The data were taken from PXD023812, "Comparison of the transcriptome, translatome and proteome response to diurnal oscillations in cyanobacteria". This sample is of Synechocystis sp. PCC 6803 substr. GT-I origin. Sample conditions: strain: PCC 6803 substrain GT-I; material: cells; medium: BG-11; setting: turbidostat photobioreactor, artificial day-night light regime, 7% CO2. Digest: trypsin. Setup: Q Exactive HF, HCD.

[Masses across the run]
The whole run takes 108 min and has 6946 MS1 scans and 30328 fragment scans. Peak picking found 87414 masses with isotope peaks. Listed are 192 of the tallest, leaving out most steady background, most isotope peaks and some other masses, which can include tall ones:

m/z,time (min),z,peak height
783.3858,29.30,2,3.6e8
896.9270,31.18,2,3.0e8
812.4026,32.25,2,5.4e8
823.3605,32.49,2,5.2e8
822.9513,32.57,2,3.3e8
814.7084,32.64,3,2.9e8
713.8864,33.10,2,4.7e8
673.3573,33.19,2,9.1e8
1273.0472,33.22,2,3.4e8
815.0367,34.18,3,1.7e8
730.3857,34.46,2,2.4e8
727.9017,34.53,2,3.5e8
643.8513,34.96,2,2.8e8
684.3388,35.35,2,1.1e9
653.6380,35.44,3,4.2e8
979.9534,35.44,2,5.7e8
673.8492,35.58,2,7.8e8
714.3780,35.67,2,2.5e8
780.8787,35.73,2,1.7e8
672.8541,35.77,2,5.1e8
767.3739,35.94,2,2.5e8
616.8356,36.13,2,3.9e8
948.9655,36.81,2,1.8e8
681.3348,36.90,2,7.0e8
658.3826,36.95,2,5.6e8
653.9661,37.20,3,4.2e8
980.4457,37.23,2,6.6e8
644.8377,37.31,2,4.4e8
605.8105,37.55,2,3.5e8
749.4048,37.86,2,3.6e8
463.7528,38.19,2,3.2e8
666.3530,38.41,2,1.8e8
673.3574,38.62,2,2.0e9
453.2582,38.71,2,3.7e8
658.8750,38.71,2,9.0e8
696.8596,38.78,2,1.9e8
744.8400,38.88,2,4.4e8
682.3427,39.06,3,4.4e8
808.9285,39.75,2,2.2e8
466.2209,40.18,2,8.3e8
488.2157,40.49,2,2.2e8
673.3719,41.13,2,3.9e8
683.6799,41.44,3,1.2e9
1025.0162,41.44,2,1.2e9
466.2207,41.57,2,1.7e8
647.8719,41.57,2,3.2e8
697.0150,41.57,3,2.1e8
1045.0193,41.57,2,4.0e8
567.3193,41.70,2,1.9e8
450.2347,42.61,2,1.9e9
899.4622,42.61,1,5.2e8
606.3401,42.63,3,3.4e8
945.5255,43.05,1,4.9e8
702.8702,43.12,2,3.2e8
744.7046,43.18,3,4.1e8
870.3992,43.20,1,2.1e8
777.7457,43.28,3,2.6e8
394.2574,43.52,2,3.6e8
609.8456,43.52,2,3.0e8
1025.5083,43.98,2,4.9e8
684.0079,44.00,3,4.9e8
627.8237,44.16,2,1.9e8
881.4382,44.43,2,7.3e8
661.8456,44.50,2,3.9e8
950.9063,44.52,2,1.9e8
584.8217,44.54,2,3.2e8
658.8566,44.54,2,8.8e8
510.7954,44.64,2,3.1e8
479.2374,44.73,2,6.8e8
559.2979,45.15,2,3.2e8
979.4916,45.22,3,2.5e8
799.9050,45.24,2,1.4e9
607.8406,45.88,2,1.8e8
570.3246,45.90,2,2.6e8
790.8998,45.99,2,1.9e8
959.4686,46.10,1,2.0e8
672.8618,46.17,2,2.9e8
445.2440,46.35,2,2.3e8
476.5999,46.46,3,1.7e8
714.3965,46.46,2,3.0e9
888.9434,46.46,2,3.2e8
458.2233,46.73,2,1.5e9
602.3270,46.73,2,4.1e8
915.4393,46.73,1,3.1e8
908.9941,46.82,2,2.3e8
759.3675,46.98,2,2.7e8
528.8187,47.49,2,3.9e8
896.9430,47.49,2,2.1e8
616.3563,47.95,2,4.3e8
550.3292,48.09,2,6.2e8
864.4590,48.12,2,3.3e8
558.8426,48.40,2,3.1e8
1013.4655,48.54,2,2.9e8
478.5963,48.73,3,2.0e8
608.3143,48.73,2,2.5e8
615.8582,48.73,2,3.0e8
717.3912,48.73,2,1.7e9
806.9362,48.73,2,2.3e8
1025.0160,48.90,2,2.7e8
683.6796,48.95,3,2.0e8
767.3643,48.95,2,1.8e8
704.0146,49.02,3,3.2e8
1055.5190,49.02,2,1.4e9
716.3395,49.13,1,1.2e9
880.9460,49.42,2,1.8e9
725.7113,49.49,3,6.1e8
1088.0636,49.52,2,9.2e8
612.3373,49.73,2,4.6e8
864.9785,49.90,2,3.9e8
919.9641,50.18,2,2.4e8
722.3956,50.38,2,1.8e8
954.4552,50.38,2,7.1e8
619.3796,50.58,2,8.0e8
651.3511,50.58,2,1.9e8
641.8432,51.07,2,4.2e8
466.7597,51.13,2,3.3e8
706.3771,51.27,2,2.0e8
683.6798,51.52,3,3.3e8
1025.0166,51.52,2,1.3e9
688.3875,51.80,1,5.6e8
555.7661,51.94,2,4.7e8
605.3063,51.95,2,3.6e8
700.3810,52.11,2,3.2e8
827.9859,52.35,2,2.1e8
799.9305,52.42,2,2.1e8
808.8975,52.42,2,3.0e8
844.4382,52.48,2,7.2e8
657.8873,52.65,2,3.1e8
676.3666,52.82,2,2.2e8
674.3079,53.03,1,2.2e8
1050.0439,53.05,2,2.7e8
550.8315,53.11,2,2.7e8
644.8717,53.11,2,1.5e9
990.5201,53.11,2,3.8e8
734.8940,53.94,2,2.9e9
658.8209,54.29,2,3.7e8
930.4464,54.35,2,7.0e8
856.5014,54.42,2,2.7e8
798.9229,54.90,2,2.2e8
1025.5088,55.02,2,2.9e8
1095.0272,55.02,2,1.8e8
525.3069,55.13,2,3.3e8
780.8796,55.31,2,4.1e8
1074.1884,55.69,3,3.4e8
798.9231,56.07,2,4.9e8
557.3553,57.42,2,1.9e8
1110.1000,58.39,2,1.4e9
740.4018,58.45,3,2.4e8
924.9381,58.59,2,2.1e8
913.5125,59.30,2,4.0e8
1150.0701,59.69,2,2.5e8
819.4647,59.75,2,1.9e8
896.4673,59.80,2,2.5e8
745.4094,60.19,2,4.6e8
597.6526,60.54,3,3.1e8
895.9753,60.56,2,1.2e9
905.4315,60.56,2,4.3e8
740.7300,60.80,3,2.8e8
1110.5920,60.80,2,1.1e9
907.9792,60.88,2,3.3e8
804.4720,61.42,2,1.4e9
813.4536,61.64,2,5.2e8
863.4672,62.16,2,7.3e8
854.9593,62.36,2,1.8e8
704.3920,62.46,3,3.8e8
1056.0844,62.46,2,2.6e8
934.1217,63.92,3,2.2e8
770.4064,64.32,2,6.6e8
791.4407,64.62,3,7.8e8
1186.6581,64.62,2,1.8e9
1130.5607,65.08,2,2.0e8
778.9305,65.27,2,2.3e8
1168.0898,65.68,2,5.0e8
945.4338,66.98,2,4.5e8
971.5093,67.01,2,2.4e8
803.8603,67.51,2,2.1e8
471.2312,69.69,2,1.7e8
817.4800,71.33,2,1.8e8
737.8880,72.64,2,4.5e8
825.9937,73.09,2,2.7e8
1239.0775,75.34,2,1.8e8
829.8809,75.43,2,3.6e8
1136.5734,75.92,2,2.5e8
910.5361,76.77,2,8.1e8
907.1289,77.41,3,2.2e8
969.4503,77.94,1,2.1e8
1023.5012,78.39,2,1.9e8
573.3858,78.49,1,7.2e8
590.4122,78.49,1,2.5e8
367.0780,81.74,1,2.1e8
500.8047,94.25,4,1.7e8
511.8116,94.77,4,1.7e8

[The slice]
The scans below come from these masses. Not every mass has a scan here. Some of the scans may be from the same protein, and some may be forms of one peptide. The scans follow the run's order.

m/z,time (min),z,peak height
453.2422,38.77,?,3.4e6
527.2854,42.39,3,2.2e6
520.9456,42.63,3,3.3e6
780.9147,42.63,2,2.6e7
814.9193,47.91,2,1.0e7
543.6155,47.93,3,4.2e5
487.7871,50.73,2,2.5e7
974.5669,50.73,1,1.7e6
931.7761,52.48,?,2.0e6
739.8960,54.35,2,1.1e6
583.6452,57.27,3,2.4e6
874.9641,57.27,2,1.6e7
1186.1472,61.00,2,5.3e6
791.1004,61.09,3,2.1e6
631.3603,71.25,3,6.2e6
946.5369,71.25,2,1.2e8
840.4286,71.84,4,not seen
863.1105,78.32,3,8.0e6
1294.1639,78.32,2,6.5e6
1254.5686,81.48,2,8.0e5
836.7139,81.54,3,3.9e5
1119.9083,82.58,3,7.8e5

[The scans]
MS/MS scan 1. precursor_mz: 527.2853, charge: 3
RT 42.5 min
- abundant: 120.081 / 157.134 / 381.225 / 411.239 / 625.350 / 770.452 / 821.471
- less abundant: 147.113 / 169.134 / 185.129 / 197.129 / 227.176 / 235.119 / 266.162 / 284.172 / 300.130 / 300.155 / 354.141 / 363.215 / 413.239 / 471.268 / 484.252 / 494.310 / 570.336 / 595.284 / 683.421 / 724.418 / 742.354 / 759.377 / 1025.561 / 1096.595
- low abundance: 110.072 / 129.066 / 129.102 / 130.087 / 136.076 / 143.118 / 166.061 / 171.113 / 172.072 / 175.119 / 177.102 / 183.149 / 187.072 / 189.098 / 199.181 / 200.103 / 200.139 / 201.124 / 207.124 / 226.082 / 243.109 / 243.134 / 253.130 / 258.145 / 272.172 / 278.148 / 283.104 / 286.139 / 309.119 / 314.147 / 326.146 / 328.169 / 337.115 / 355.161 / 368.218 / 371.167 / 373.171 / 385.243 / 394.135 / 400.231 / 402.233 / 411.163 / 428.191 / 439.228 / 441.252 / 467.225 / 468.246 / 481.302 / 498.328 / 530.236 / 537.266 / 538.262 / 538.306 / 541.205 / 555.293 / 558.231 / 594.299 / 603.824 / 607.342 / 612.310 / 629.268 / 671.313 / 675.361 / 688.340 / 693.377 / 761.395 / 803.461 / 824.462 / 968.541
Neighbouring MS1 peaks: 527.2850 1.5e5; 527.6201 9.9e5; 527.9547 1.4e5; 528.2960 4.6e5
Proposed peptide: ALGNQAGFPVMLPHK [high, 99%]
Source protein: Probable peptidyl-prolyl cis-trans isomerase sll0227 (sll0227, P72704)
What each peak is:
ion	m/z
H immonium	110.072
F immonium	120.081
internal-AG	129.066
y1-H2O	129.102
y1-NH3	130.087
internal-LG-CO	143.118
y1	147.113
a2	157.134
internal-PV-CO	169.134
internal-LG	171.113
internal-GN	172.072
b2	185.129
internal-PV	197.129
internal-QA	200.103
internal-PH-CO	207.124
internal-PH	235.119
internal-NQ	243.109
y2-H2O	266.162
y2	284.172
internal-GNQ	300.130
internal-NQA	314.147
internal-PVM	328.169
y3-H2O	363.215
internal-GNQA	371.167
y3	381.225
y7^2	411.239
internal-PVML	441.252
b5-NH3	467.225
b5	484.252
y4	494.310
b6-NH3	538.262
internal-PVMLP	538.306
b6	555.293
b7-H2O	594.299
b7-NH3	595.284
b7	612.310
y5	625.350
internal-PVMLPH	675.361
y6	724.418
b8-NH3	742.354
b8	759.377
y7	821.471
y8	968.541
y9	1025.561
y10	1096.595

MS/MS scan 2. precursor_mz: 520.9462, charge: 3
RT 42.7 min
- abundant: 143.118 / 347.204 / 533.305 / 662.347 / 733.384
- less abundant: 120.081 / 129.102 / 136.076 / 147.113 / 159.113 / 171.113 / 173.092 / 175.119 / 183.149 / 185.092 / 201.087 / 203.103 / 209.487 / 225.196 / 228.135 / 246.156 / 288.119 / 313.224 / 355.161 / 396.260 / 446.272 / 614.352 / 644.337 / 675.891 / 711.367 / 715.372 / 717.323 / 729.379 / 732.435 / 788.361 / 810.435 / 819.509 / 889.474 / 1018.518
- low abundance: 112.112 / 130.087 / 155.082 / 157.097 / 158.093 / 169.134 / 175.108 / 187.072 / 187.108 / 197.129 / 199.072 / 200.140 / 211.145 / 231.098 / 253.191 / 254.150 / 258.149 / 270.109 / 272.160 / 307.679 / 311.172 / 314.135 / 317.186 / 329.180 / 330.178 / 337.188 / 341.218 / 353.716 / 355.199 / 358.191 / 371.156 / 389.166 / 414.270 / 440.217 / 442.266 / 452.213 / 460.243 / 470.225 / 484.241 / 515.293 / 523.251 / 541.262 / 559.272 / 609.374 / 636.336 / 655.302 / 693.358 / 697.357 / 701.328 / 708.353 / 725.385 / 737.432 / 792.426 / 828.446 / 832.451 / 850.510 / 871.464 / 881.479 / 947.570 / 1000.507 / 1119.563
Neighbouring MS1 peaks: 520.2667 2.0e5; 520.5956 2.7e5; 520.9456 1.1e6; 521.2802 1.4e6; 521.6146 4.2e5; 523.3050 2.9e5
Proposed peptide: GLGLTTEGVAESVTAR [high, 99%]
Source protein: Universal stress protein Sll1654 (sll1654, P72817)
What each peak is:
ion	m/z
internal-GV-CO	129.102
a2	143.118
internal-TA-H2O	155.082
internal-GV	157.097
y1-NH3	158.093
internal-SV-CO	159.113
b2	171.113
internal-TA	173.092
internal-TT-CO	175.108
y1	175.119
internal-TT-H2O	185.092
internal-EG	187.072
internal-SV	187.108
a3	200.140
internal-AE	201.087
internal-TT	203.103
b3	228.135
internal-TE	231.098
y2	246.156
internal-GLT-H2O	254.150
y5-H2O^2	258.149
internal-TEG-H2O	270.109
internal-GLT	272.160
internal-TEG	288.119
a4	313.224
y3-NH3	330.178
b4	341.218
y3	347.204
y7-H2O^2	358.191
internal-TTEG	389.166
a5	414.270
b5	442.266
y4	446.272
y5-H2O	515.293
y5	533.305
y6-H2O	644.337
y6	662.347
b8-H2O	711.367
y7-H2O	715.372
b8	729.379
y7	733.384
b9-H2O	810.435
b9	828.446
y8	832.451
y9-H2O	871.464
b10-H2O	881.479
y9	889.474
y10-H2O	1000.507
y10	1018.518
y11	1119.563

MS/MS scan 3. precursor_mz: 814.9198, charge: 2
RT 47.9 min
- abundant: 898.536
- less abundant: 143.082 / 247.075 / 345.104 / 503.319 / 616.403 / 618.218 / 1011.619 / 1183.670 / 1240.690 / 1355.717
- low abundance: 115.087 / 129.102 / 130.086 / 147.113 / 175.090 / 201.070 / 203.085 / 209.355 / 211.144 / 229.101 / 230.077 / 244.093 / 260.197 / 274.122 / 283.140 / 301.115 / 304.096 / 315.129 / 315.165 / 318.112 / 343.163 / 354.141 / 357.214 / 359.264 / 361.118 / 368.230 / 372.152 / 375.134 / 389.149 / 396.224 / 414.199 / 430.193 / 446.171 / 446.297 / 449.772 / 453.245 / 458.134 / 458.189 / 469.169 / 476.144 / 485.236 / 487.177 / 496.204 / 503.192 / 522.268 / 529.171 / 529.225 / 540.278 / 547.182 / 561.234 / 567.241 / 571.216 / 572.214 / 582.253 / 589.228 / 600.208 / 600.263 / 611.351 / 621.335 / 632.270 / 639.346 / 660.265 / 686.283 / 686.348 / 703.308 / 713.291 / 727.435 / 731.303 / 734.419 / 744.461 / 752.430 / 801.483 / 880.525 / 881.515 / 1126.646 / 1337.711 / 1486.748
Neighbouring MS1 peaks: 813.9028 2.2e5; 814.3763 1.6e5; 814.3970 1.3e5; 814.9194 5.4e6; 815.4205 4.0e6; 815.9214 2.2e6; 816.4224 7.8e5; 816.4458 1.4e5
Proposed peptide: AAMDGGDLPGQIGSVIK [high, 99%]
Source protein: carbonic anhydrase (icfA, Q55136)
What each peak is:
ion	m/z
a2	115.087
y1-H2O	129.102
y1-NH3	130.086
b2	143.082
y1	147.113
internal-AM-CO	175.090
internal-AM	203.085
internal-LP	211.144
internal-DGG	230.077
internal-MD	247.075
y2	260.197
b3	274.122
internal-PGQ	283.140
internal-MDG	304.096
internal-AMD	318.112
internal-GGDL	343.163
internal-DGGD	345.104
internal-IGSV	357.214
y3	359.264
internal-MDGG	361.118
internal-AMDG	375.134
b4	389.149
internal-LPGQ	396.224
b5	446.171
y4	446.297
y9^2	449.772
internal-PGQIG	453.245
b6	503.192
y5	503.319
internal-PGQIGS	540.278
b7-H2O	600.208
y6	616.403
b7	618.218
a8	703.308
b8-H2O	713.291
y7-NH3	727.435
b8	731.303
y7	744.461
y8	801.483
y9-H2O	880.525
y9-NH3	881.515
y9	898.536
y10	1011.619
y11	1126.646
y12	1183.670
y13	1240.690
y14-H2O	1337.711
y14	1355.717
y15	1486.748

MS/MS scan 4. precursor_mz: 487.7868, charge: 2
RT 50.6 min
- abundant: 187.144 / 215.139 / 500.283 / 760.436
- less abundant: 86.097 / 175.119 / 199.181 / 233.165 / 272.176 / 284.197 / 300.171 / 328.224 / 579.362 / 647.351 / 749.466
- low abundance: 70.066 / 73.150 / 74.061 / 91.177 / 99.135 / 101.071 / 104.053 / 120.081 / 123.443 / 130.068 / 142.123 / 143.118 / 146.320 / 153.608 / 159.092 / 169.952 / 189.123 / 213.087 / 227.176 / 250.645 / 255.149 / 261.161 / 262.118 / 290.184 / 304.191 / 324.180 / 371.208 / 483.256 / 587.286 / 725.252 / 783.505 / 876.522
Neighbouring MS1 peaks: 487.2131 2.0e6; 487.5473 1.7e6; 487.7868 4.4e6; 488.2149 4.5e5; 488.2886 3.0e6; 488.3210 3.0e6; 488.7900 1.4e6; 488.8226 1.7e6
Proposed peptide: TILFPLDR [fairly high, 95%]
Source protein: Universal stress protein Sll1654 (sll1654, P72817)
What each peak is:
ion	m/z
P immonium	70.066
a1	74.061
L/I immonium	86.097
F immonium	120.081
y1	175.119
a2	187.144
internal-IL-CO	199.181
b2	215.139
internal-IL	227.176
internal-LF-CO	233.165
y4^2	250.645
internal-LF	261.161
y5^2	324.180
b3	328.224
y4-NH3	483.256
y4	500.283
y5	647.351
y6	760.436

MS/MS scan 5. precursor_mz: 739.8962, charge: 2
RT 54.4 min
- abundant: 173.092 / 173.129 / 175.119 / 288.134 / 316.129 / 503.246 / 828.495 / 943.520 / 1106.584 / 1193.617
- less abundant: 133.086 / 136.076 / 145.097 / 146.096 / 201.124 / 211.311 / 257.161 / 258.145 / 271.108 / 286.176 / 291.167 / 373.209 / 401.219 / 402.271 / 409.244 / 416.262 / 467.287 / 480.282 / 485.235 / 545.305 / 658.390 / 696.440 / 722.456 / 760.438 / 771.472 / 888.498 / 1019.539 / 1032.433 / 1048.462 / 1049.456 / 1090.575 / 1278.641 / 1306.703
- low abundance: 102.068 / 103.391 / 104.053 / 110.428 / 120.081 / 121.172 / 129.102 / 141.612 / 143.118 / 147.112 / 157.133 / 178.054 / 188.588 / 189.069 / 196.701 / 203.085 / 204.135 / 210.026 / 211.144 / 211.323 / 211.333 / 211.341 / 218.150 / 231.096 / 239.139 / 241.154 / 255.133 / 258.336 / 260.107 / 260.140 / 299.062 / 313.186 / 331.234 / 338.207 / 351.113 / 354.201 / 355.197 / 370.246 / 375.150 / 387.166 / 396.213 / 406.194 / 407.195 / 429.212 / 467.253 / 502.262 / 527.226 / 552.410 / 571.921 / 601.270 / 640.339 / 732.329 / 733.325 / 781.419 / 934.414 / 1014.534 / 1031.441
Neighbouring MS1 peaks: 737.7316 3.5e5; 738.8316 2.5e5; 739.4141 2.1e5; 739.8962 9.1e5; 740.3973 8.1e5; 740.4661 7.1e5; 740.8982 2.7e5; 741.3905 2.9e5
Proposed peptide: TAISYDGLIEGLAR [high, 99%]
Source protein: Esterase (sll0644, P72953)
What each peak is:
ion	m/z
Y immonium	136.076
a2	145.097
b2	173.092
y1	175.119
b3	286.176
b4-H2O	355.197
b4	373.209
y4	416.262
y5	545.305
y6	658.390
y7	771.472
y8	828.495
y9	943.520
y10	1106.584
y11	1193.617
y12	1306.703

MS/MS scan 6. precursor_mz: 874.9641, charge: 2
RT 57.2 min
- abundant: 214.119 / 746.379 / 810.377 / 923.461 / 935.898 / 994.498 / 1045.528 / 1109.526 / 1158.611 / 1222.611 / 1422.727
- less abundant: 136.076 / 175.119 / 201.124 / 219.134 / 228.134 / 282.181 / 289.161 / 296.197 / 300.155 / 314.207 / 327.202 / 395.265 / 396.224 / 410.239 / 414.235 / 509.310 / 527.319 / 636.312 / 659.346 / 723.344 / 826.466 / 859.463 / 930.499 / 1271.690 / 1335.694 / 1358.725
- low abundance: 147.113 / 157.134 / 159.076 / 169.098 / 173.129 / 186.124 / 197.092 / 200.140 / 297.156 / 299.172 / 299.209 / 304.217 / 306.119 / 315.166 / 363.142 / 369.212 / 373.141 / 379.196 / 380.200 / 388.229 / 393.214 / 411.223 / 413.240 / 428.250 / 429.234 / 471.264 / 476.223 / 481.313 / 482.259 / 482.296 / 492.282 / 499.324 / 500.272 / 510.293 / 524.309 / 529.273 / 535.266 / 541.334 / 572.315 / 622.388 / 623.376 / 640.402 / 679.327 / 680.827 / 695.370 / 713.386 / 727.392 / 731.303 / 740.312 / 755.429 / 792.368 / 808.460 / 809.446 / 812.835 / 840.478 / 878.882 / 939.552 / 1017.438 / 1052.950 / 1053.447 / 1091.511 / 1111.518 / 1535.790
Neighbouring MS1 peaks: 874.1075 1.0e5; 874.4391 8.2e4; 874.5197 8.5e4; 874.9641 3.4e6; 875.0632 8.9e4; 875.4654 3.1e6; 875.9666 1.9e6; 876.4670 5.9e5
Proposed peptide: VNISLLDALSSTM(ox)VNR [high, 99%]
Source protein: Thylakoid-associated protein slr0729 (slr0729, P72673)
What each peak is:
ion	m/z
internal-IS-CO	173.129
y1	175.119
a2	186.124
b2-NH3	197.092
internal-NI-CO	200.140
internal-IS	201.124
b2	214.119
internal-NI	228.134
y2	289.161
internal-ISL-H2O	296.197
internal-NIS-H2O	297.156
a3	299.209
internal-LDA	300.155
internal-ISL	314.207
internal-NIS	315.166
b3	327.202
y3	388.229
b4-H2O	396.224
internal-LLDA	413.240
b4	414.235
internal-NISL	428.250
internal-SLLD	429.234
y4-CH4SO	471.264
a5	499.324
b5-H2O	509.310
b5-NH3	510.293
b5	527.319
y4	535.266
y5-CH4SO	572.315
b6-H2O	622.388
b6-NH3	623.376
y5	636.312
b6	640.402
y12-H2O^2	659.346
y6	723.344
y7-CH4SO	746.379
b7	755.429
y7-H2O	792.368
b8-H2O	808.460
b8-NH3	809.446
y7	810.377
b8	826.466
y8-CH4SO	859.463
y8	923.461
y9-CH4SO	930.499
b9	939.552
y9	994.498
y10-CH4SO	1045.528
y10-H2O	1091.511
y10	1109.526
y11-CH4SO	1158.611
y11	1222.611
y12-CH4SO	1271.690
y12	1335.694
y13-CH4SO	1358.725
y13	1422.727

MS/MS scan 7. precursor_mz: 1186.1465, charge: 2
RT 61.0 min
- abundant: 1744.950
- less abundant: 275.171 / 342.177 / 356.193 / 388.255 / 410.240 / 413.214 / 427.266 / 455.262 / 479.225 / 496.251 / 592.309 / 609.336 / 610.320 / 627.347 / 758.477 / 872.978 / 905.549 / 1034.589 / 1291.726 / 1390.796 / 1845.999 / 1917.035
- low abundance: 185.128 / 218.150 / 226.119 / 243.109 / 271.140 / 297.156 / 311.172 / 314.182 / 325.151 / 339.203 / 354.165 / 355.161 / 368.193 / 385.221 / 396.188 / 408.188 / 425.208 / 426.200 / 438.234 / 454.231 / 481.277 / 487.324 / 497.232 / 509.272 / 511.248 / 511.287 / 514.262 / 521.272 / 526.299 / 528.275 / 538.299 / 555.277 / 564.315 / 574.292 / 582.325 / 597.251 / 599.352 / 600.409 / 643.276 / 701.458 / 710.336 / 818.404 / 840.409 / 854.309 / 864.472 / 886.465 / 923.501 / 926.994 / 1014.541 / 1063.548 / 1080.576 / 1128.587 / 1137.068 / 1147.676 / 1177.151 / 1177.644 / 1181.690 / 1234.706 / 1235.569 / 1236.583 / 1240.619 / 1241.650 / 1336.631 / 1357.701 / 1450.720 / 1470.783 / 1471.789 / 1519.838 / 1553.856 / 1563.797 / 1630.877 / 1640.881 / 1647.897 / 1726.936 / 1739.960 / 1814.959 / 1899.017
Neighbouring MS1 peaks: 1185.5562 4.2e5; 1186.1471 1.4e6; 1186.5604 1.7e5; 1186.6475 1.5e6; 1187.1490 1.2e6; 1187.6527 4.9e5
Proposed peptide: IAGNVATPQEVGSLEFGTLVLGAK [high, 99%]
Source protein: carbonic anhydrase (icfA, Q55136)
What each peak is:
ion	m/z
b2	185.128
y2	218.150
internal-PQ	226.119
internal-AGN	243.109
internal-GNV	271.140
y3	275.171
internal-AGNV	342.177
internal-PQE	355.161
b4	356.193
y4	388.255
a5	427.266
b5-NH3	438.234
internal-PQEV	454.231
b5	455.262
y5	487.324
b6-NH3	509.272
internal-PQEVG	511.248
b6	526.299
a7	599.352
y6	600.409
b7-H2O	609.336
b7-NH3	610.320
b7	627.347
y7	701.458
y8	758.477
y17-NH3^2	864.472
y17^2	872.978
y9	905.549
y18^2	923.501
y10	1034.589
b11-NH3	1063.548
b11	1080.576
y11	1147.676
parent-H2O^2	1177.151
parent-NH3^2	1177.644
y12	1234.706
y13	1291.726
y14	1390.796
y15	1519.838
y16-NH3	1630.877
y16	1647.897
y17-H2O	1726.936
y17	1744.950
y18	1845.999
y19-H2O	1899.017
y19	1917.035

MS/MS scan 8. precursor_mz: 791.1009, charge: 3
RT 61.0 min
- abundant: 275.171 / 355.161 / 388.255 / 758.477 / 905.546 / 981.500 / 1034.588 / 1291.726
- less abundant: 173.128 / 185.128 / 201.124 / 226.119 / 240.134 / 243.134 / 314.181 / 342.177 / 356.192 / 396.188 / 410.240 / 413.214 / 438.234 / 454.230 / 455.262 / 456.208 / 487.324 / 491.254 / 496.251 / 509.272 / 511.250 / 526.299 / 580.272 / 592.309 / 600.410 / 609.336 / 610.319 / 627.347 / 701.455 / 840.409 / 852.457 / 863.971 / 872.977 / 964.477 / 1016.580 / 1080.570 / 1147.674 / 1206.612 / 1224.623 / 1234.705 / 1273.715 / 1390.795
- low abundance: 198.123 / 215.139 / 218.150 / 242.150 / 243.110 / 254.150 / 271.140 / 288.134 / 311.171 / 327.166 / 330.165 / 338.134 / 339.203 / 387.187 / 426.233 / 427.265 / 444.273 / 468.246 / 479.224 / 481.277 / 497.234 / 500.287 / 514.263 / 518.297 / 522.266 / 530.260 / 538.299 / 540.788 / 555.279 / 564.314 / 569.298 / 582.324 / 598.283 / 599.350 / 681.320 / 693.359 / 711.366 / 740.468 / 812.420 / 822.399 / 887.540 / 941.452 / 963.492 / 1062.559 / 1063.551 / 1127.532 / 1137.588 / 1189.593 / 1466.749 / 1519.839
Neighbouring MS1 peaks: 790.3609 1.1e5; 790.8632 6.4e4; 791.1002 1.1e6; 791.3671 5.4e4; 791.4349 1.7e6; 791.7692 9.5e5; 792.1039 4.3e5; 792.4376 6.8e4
Same neutral mass as scan 7, at another charge and at about the same time. Recurring here: that scan's y9, y10, y11, y12, y13, y14, y15 and y17^2.
Proposed peptide: IAGNVATPQEVGSLEFGTLVLGAK [high, 99%]
Source protein: carbonic anhydrase (icfA, Q55136)
What each peak is:
ion	m/z
b2	185.128
internal-PQ-CO	198.123
y2-NH3	201.124
internal-TL	215.139
y2	218.150
internal-PQ	226.119
b3	242.150
internal-AGN	243.110
internal-LE	243.134
internal-GNV	271.140
y3	275.171
internal-TPQ	327.166
internal-SLE	330.165
internal-AGNV	342.177
internal-PQE	355.161
b4	356.192
internal-GSLE	387.187
y4	388.255
a5	427.265
b5-NH3	438.234
y9-H2O^2	444.273
internal-PQEV	454.230
b5	455.262
internal-TPQE	456.208
y5	487.324
b6-NH3	509.272
internal-PQEVG	511.250
b6	526.299
internal-PQEVGS	598.283
a7	599.350
y6	600.410
b7-H2O	609.336
b7-NH3	610.319
b7	627.347
y7	701.455
y8-H2O	740.468
y8	758.477
b9	852.457
y17-H2O^2	863.971
y17^2	872.977
y9-H2O	887.540
y9	905.546
b10-H2O	963.492
b10-NH3	964.477
b10	981.500
y10-H2O	1016.580
y10	1034.588
b11-H2O	1062.559
b11-NH3	1063.551
b11	1080.570
b12	1137.588
y11	1147.674
b13-H2O	1206.612
b13	1224.623
y12	1234.705
y13-H2O	1273.715
y13	1291.726
y14	1390.795
b15	1466.749
y15	1519.839

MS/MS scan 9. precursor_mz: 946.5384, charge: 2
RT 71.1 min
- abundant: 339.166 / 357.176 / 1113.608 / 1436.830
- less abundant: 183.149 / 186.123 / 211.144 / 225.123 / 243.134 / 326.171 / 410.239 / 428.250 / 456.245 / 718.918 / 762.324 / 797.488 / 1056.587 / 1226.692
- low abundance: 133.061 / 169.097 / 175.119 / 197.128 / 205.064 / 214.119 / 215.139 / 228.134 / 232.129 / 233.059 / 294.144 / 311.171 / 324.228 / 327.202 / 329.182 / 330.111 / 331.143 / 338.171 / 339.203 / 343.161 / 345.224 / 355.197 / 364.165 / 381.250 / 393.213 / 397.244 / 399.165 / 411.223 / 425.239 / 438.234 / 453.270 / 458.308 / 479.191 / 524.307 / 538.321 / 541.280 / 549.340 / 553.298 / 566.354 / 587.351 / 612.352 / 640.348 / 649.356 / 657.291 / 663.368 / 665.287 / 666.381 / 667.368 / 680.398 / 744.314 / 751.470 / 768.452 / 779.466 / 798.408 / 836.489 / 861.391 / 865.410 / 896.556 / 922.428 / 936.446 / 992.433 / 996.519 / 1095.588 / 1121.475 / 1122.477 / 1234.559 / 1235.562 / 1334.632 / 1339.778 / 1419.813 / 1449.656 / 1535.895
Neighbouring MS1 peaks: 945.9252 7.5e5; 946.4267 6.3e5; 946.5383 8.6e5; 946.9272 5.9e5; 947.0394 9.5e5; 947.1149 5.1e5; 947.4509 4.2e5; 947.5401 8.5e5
Proposed peptide: ELNVPLLGC(cam)VPLEIGLR [high, 99%]
Source protein: Iron-sulfur cluster carrier protein (mrp, P53383)
What each peak is:
ion	m/z
y1	175.119
internal-PL-CO	183.149
internal-NV-CO	186.123
internal-VP	197.128
internal-PL	211.144
internal-NV	214.119
a2	215.139
b2-H2O	225.123
internal-LN	228.134
b2	243.134
internal-NVP	311.171
internal-PLL	324.228
internal-LNV	327.202
a3	329.182
internal-LGC(cam)	331.143
b3-H2O	339.166
y3	345.224
b3	357.176
internal-PLLG	381.250
a4	428.250
b4-H2O	438.234
internal-PLEI	453.270
b4	456.245
y4	458.308
internal-PLLGC(cam)	541.280
b5	553.298
y5	587.351
internal-PLLGC(cam)V	640.348
b6-NH3	649.356
b6	666.381
y13^2	718.918
a7	751.470
y14^2	768.452
b7	779.466
y7	797.488
b8	836.489
y8	896.556
b9	996.519
y9	1056.587
b10	1095.588
y10	1113.608
y11	1226.692
y12	1339.778
y13-NH3	1419.813
y13	1436.830
y14	1535.895

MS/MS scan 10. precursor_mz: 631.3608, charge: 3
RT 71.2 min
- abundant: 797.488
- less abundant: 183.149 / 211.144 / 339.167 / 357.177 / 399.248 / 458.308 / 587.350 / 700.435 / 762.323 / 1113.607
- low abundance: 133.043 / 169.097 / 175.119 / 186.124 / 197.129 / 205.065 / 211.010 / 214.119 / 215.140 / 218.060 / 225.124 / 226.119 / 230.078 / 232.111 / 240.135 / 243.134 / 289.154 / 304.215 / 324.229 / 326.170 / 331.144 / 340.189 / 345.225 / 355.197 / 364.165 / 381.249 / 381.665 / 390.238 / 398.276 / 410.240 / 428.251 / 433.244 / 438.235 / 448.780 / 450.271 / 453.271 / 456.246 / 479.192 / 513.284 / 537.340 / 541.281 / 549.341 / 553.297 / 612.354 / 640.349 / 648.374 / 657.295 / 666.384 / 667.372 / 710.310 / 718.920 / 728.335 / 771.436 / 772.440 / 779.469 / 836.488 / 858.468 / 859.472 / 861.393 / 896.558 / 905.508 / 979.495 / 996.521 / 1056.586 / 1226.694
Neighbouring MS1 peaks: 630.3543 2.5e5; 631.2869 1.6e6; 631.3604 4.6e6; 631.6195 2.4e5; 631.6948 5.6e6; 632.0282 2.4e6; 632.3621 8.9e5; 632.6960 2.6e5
The same neutral mass as scan 9, in a different charge state and at about the same time. Shared peaks include scan 9's y4, y5, y7, y8, y9, y10, y11 and y13^2.
Proposed peptide: ELNVPLLGC(cam)VPLEIGLR [high, 99%]
Source protein: Iron-sulfur cluster carrier protein (mrp, P53383)
What each peak is:
ion	m/z
C(cam) immonium	133.043
y1	175.119
internal-PL-CO	183.149
internal-NV-CO	186.124
internal-VP	197.129
internal-PL	211.144
internal-NV	214.119
a2	215.140
internal-GC(cam)	218.060
b2-H2O	225.124
b2	243.134
internal-PLL	324.229
internal-LGC(cam)	331.144
b3-H2O	339.167
internal-PLE	340.189
y3	345.225
b3	357.177
internal-PLLG	381.249
y7-H2O^2	390.238
y7^2	399.248
a4	428.251
b4-H2O	438.235
y8^2	448.780
internal-PLEI	453.271
b4	456.246
y4	458.308
internal-PLLGC(cam)	541.281
b5	553.297
y5	587.350
internal-PLLGC(cam)V	640.349
b6-H2O	648.374
b6	666.384
y6	700.435
y13^2	718.920
b7	779.469
y7	797.488
b8	836.488
y8	896.558
b9-NH3	979.495
b9	996.521
y9	1056.586
y10	1113.607
y11	1226.694

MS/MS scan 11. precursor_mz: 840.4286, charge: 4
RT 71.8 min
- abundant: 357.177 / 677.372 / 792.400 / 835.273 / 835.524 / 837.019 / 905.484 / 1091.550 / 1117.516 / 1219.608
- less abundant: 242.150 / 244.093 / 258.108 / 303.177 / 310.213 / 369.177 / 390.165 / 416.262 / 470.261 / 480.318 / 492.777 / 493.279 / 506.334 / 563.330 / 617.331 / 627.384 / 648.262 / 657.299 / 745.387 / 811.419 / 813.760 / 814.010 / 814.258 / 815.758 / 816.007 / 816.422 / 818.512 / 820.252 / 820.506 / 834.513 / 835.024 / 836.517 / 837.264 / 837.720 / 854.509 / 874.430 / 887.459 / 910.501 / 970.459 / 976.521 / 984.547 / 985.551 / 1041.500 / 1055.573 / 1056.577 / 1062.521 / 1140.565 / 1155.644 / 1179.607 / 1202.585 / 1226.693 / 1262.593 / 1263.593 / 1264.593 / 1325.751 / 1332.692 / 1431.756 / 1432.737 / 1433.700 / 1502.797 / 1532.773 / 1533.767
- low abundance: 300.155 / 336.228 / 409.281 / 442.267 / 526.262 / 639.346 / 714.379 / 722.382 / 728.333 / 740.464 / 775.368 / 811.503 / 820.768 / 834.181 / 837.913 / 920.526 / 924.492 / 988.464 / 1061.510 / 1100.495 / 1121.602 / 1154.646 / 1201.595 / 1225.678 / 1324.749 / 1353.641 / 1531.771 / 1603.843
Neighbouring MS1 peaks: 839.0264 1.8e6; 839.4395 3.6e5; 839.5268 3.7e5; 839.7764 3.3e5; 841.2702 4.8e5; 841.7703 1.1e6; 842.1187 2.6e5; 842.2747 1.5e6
Proposed peptide: VEQIFQENEPVGGTNLTAVLQDALN(deam)NFLQR [fairly high, 95%]
Source protein: Slr1338 protein (slr1338, P74074)
What each peak is:
ion	m/z
internal-DAL	300.155
y2	303.177
b3	357.177
y3	416.262
a4	442.267
b4	470.261
internal-PVGGTN	526.262
y4	563.330
b5	617.331
y5	677.372
b6	745.387
y6-NH3	775.368
y6	792.400
b7	874.430
y7	905.484
b8-H2O	970.459
y8	976.521
b8	988.464
y9	1091.550
b9-NH3	1100.495
b9	1117.516
y21^2	1121.602
y10-H2O	1201.595
y10-NH3	1202.585
y10	1219.608
y11	1332.692
b12-NH3	1353.641
y12	1431.756
y13	1502.797
y14	1603.843

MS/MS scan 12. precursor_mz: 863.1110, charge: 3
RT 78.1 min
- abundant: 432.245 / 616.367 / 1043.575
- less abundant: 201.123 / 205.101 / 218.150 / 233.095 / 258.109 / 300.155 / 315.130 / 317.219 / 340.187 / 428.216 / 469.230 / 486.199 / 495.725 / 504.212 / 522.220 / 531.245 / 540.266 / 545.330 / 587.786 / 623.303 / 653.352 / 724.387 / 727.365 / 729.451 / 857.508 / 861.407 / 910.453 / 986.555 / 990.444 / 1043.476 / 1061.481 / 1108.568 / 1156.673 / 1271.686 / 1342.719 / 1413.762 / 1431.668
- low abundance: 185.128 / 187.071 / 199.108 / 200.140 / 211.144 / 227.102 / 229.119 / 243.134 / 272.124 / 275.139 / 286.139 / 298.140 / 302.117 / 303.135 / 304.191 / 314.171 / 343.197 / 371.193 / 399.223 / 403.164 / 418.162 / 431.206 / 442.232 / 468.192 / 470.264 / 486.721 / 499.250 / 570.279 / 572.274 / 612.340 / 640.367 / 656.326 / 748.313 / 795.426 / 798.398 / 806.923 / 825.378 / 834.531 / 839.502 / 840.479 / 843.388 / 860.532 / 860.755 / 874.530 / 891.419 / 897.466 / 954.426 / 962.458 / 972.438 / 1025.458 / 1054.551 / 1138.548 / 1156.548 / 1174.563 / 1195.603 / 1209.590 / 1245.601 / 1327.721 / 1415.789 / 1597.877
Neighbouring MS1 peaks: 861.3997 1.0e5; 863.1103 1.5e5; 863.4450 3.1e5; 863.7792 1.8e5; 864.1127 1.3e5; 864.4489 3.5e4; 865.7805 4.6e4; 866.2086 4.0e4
Proposed peptide: MTSTTPEIEALAADIGEQIAIDVAK [high, 99%]
Source protein: Thylakoid-associated protein slr0729 (slr0729, P72673)
What each peak is:
ion	m/z
internal-AL	185.128
internal-AD	187.071
internal-TP	199.108
y2-H2O	200.140
y2-NH3	201.123
a2	205.101
y2	218.150
internal-PE	227.102
internal-DI	229.119
b2	233.095
internal-EI	243.134
internal-EQ	258.109
internal-DIG	286.139
internal-TTP	300.155
b3-H2O	302.117
internal-IEA	314.171
internal-GEQ	315.130
y3	317.219
internal-PEI	340.187
internal-EQI	371.193
internal-AIDV	399.223
b4-H2O	403.164
internal-IGEQ	428.216
y4	432.245
internal-EQIA	442.232
internal-PEIE	469.230
b5-H2O	504.212
b5	522.220
internal-PEIEA	540.266
y5	545.330
y6	616.367
internal-PEIEAL	653.352
y7	729.451
b7	748.313
y8-H2O	839.502
y8-NH3	840.479
b8-H2O	843.388
y8	857.508
b8	861.407
b9-H2O	972.438
y9	986.555
b9	990.444
b10-H2O	1043.476
y10	1043.575
b10	1061.481
b11-H2O	1156.548
b11	1174.563
b12	1245.601
y12	1271.686
y13	1342.719
y14	1413.762
b14	1431.668
y16	1597.877

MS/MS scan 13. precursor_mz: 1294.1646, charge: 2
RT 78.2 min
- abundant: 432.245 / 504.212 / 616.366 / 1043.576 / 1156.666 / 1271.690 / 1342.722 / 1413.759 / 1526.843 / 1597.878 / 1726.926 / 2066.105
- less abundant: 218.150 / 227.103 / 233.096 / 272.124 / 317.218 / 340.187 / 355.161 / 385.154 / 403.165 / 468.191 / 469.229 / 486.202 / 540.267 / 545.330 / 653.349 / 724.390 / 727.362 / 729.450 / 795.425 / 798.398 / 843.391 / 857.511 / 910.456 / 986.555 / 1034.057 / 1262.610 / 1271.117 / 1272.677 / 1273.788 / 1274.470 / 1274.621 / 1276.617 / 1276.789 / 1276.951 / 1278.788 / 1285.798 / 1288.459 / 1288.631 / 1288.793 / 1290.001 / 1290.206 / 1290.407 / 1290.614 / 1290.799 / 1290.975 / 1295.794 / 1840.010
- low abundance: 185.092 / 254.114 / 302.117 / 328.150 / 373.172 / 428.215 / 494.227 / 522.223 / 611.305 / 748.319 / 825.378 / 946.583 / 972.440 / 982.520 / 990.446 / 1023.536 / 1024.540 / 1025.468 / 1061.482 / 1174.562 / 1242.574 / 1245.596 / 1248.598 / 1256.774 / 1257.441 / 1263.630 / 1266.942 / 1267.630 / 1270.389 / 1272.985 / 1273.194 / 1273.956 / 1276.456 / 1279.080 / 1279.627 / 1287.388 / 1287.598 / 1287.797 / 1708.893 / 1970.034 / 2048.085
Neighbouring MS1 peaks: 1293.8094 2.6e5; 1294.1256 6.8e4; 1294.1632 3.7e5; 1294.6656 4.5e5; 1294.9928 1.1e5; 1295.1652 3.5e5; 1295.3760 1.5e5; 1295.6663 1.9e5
The same neutral mass as scan 12, at another charge and at about the same time. The peaks in common include that scan's y7, y8, y9, y10, y12, y13, y14 and y16.
Proposed peptide: MTSTTPEIEALAADIGEQIAIDVAK [high, 99%]
Source protein: Thylakoid-associated protein slr0729 (slr0729, P72673)
What each peak is:
ion	m/z
y2	218.150
internal-PE	227.103
b2	233.096
b3-H2O	302.117
y3	317.218
internal-TPE	328.150
internal-PEI	340.187
b4-H2O	403.165
internal-IGEQ	428.215
y4	432.245
internal-PEIE	469.229
a5	494.227
b5-H2O	504.212
b5	522.223
internal-PEIEA	540.267
y5	545.330
y6	616.366
internal-PEIEAL	653.349
y7	729.450
b7	748.319
b8-H2O	843.391
y8	857.511
b9-H2O	972.440
y9	986.555
b9	990.446
y10	1043.576
b10	1061.482
y11	1156.666
b11	1174.562
b12	1245.596
y12	1271.690
y13	1342.722
y14	1413.759
y15	1526.843
y16	1597.878
y17	1726.926
y18	1840.010
y20-H2O	2048.085
y20	2066.105

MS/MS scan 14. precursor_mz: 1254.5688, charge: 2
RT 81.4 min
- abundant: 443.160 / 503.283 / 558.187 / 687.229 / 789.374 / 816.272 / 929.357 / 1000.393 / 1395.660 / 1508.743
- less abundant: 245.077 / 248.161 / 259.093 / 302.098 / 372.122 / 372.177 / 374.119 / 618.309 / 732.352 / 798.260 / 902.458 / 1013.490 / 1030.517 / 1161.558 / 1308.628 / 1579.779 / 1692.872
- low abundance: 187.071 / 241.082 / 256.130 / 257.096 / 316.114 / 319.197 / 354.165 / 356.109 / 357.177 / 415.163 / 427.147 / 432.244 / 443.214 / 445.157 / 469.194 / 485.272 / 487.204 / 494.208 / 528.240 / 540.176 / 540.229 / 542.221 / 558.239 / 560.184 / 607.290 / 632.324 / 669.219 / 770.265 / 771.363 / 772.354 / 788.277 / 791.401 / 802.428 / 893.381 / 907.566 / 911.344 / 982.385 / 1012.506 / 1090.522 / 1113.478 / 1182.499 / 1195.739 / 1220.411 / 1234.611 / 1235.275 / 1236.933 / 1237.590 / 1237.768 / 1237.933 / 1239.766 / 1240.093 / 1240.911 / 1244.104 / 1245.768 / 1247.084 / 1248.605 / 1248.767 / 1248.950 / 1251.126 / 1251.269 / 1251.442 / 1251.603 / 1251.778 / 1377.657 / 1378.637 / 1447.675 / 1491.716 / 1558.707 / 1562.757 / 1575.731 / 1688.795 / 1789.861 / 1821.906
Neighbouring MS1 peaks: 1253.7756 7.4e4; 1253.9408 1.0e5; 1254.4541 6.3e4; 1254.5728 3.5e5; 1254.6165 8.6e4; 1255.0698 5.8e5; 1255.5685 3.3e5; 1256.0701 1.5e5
Proposed peptide: C(pyrocam)LDADEELAISFMQIGNDPSATK [medium, 75%]
Source protein: Slr1338 protein (slr1338, P74074), if the peptide is right
What each peak is:
ion	m/z
internal-DA	187.071
internal-EE-H2O	241.082
internal-DE	245.077
y2	248.161
internal-PSA	256.130
b2	257.096
internal-EE	259.093
internal-DAD	302.098
internal-ADE	316.114
y3	319.197
internal-EEL-H2O	354.165
internal-DEE-H2O	356.109
internal-PSAT	357.177
b3	372.122
internal-EEL	372.177
internal-DEE	374.119
a4	415.163
b4	443.160
internal-EELA	443.214
internal-ADEE	445.157
y5-H2O	485.272
internal-DEEL	487.204
internal-SFMQ	494.208
y5	503.283
b5-H2O	540.176
b5	558.187
y6	618.309
b6-H2O	669.219
b6	687.229
y7	732.352
y8-H2O	771.363
y8-NH3	772.354
a7	788.277
y8	789.374
b7-H2O	798.260
b7	816.272
y9	902.458
b8-H2O	911.344
b8	929.357
b9-H2O	982.385
b9	1000.393
y10-H2O	1012.506
y10-NH3	1013.490
y10	1030.517
b10	1113.478
y11	1161.558
b11-H2O	1182.499
y12	1308.628
y13-H2O	1377.657
y13-NH3	1378.637
y13	1395.660
y14-NH3	1491.716
y14	1508.743
y15-NH3	1562.757
y15	1579.779
y16	1692.872
y17	1821.906

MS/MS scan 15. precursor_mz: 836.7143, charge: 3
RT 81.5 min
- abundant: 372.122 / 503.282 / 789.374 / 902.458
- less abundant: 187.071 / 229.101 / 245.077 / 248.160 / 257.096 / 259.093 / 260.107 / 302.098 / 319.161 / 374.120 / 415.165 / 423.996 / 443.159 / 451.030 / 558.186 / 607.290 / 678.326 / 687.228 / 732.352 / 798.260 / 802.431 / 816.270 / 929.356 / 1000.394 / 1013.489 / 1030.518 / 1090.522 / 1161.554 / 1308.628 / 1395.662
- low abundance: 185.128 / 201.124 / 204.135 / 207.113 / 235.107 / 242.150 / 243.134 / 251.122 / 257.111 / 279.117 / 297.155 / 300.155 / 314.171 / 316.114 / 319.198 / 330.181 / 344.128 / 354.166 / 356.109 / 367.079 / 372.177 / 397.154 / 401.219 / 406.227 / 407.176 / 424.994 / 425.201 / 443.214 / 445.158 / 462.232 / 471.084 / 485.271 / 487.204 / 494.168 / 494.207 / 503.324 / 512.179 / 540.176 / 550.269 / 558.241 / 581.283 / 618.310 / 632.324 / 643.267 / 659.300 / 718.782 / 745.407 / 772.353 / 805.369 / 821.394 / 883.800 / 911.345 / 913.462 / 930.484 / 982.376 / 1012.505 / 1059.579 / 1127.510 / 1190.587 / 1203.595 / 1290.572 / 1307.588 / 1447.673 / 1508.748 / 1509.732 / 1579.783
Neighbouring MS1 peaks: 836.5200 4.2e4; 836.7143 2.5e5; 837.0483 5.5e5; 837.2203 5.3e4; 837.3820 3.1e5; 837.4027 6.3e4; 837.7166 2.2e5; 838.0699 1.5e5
Proposed peptide: C(pyrocam)LDADEELAISFMQIGNDPSATK [medium, 75%]
Source protein: Slr1338 protein (slr1338, P74074), if the peptide is right
What each peak is:
ion	m/z
internal-LA	185.128
internal-DA	187.071
internal-IS	201.124
internal-SF-CO	207.113
a2	229.101
internal-SF	235.107
internal-QI	242.150
internal-EL	243.134
internal-DE	245.077
y2	248.160
internal-FM-CO	251.122
b2	257.096
internal-EE	259.093
internal-MQ	260.107
internal-FM	279.117
internal-LDA	300.155
internal-DAD	302.098
internal-ELA	314.171
internal-ADE	316.114
y3	319.198
a3	344.128
internal-EEL-H2O	354.166
internal-DEE-H2O	356.109
b3	372.122
internal-EEL	372.177
internal-DEE	374.120
y4	406.227
internal-FMQ	407.176
a4	415.165
b4	443.159
internal-EELA	443.214
internal-ADEE	445.158
y5-H2O	485.271
internal-DEEL	487.204
internal-SFMQ	494.207
y5	503.282
b5-H2O	540.176
b5	558.186
y11^2	581.283
y6	618.310
b6	687.228
y7	732.352
y8-NH3	772.353
y8	789.374
b7-H2O	798.260
b7	816.270
y9	902.458
b8-H2O	911.345
b8	929.356
b9-H2O	982.376
b9	1000.394
y10-H2O	1012.505
y10-NH3	1013.489
y10	1030.518
y11	1161.554
y12	1308.628
y13	1395.662
y14	1508.748
y15	1579.783

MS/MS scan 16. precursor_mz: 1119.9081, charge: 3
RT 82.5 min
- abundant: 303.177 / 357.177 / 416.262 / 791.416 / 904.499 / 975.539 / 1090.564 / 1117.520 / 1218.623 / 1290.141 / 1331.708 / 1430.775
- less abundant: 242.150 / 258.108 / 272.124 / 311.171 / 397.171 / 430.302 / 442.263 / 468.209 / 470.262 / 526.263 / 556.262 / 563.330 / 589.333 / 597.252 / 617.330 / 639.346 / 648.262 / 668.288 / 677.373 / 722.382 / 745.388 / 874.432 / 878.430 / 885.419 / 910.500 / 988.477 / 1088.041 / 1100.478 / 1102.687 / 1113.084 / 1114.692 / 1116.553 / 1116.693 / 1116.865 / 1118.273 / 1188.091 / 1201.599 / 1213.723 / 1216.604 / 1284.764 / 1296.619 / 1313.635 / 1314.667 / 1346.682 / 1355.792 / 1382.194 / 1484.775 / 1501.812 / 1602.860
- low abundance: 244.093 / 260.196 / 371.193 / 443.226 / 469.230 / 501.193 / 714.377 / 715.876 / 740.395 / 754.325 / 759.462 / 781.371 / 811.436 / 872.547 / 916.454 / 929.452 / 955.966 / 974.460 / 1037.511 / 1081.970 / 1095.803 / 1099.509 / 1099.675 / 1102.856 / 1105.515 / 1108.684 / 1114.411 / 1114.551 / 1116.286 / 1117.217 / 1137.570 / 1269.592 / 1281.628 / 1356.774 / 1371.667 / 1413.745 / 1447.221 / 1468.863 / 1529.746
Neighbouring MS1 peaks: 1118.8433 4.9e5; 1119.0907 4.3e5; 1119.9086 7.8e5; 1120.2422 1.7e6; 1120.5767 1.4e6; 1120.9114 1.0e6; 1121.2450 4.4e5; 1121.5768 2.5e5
Compared with scan 11, this peptide measures about 0.98 Da lighter. Shared peaks include scan 11's b6, b7, b8, b9, y2, y3, y4 and y5. Moved by the same mass: scan 11's y6 to 791.416, y7 to 904.499, y8 to 975.539, y9 to 1090.564, y10 to 1218.623.
Proposed peptide: VEQIFQENEPVGGTNLTAVLQDALNNFLQR [high, 99%]
Source protein: Slr1338 protein (slr1338, P74074)
What each peak is:
ion	m/z
internal-QI	242.150
internal-EN	244.093
internal-EQ	258.108
y2	303.177
internal-PVGG	311.171
b3	357.177
internal-EQI	371.193
y3	416.262
a4	442.263
b4	470.262
internal-QENE	501.193
internal-PVGGTN	526.263
y4	563.330
a5	589.333
b5	617.330
y5	677.373
b6	745.388
y6	791.416
b7	874.432
y7	904.499
y8	975.539
b8	988.477
y9	1090.564
b9-H2O	1099.509
b9	1117.520
y10-NH3	1201.599
y10	1218.623
b11-NH3	1296.619
b11	1313.635
y11	1331.708
y12-NH3	1413.745
y12	1430.775
y13-NH3	1484.775
y13	1501.812
y14	1602.860

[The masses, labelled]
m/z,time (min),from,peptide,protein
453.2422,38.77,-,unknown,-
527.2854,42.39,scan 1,ALGNQAGFPVMLPHK,sll0227
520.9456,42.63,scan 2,GLGLTTEGVAESVTAR,sll1654
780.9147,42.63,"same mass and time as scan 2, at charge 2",GLGLTTEGVAESVTAR,sll1654
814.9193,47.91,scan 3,AAMDGGDLPGQIGSVIK,icfA
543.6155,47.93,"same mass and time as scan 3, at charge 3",AAMDGGDLPGQIGSVIK,icfA
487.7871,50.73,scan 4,TILFPLDR,sll1654
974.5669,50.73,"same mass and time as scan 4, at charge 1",TILFPLDR,sll1654
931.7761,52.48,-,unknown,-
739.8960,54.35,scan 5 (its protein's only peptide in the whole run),TAISYDGLIEGLAR,Esterase (P72953) (rests on one peptide)
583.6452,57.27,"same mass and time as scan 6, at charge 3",VNISLLDALSSTM(ox)VNR,slr0729
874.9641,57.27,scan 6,VNISLLDALSSTM(ox)VNR,slr0729
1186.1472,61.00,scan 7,IAGNVATPQEVGSLEFGTLVLGAK,icfA
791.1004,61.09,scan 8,IAGNVATPQEVGSLEFGTLVLGAK,icfA
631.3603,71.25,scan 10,ELNVPLLGC(cam)VPLEIGLR,mrp
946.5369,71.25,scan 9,ELNVPLLGC(cam)VPLEIGLR,mrp
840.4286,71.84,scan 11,VEQIFQENEPVGGTNLTAVLQDALN(deam)NFLQR,Slr1338 protein (P74074)
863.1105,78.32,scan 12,MTSTTPEIEALAADIGEQIAIDVAK,slr0729
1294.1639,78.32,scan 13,MTSTTPEIEALAADIGEQIAIDVAK,slr0729
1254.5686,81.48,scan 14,C(pyrocam)LDADEELAISFMQIGNDPSATK (uncertain),"Slr1338 protein (P74074), if the peptide is right"
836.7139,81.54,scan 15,C(pyrocam)LDADEELAISFMQIGNDPSATK (uncertain),"Slr1338 protein (P74074), if the peptide is right"
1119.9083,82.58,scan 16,VEQIFQENEPVGGTNLTAVLQDALNNFLQR,Slr1338 protein (P74074)

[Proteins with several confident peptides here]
- Scans 2 and 4: 2 peptides of Universal stress protein Sll1654 (sll1654, P72817). These scans cover residues 25-32 and 129-144 of its 157 residues.
- Scans 3, 7 and 8: 2 peptides of carbonic anhydrase (icfA, Q55136). These scans cover residues 145-168 and 183-199 of its 263 residues.
- Scans 6, 12 and 13: 2 peptides of Thylakoid-associated protein slr0729 (slr0729, P72673). These scans cover residues 1-25 and 73-88 of its 101 residues.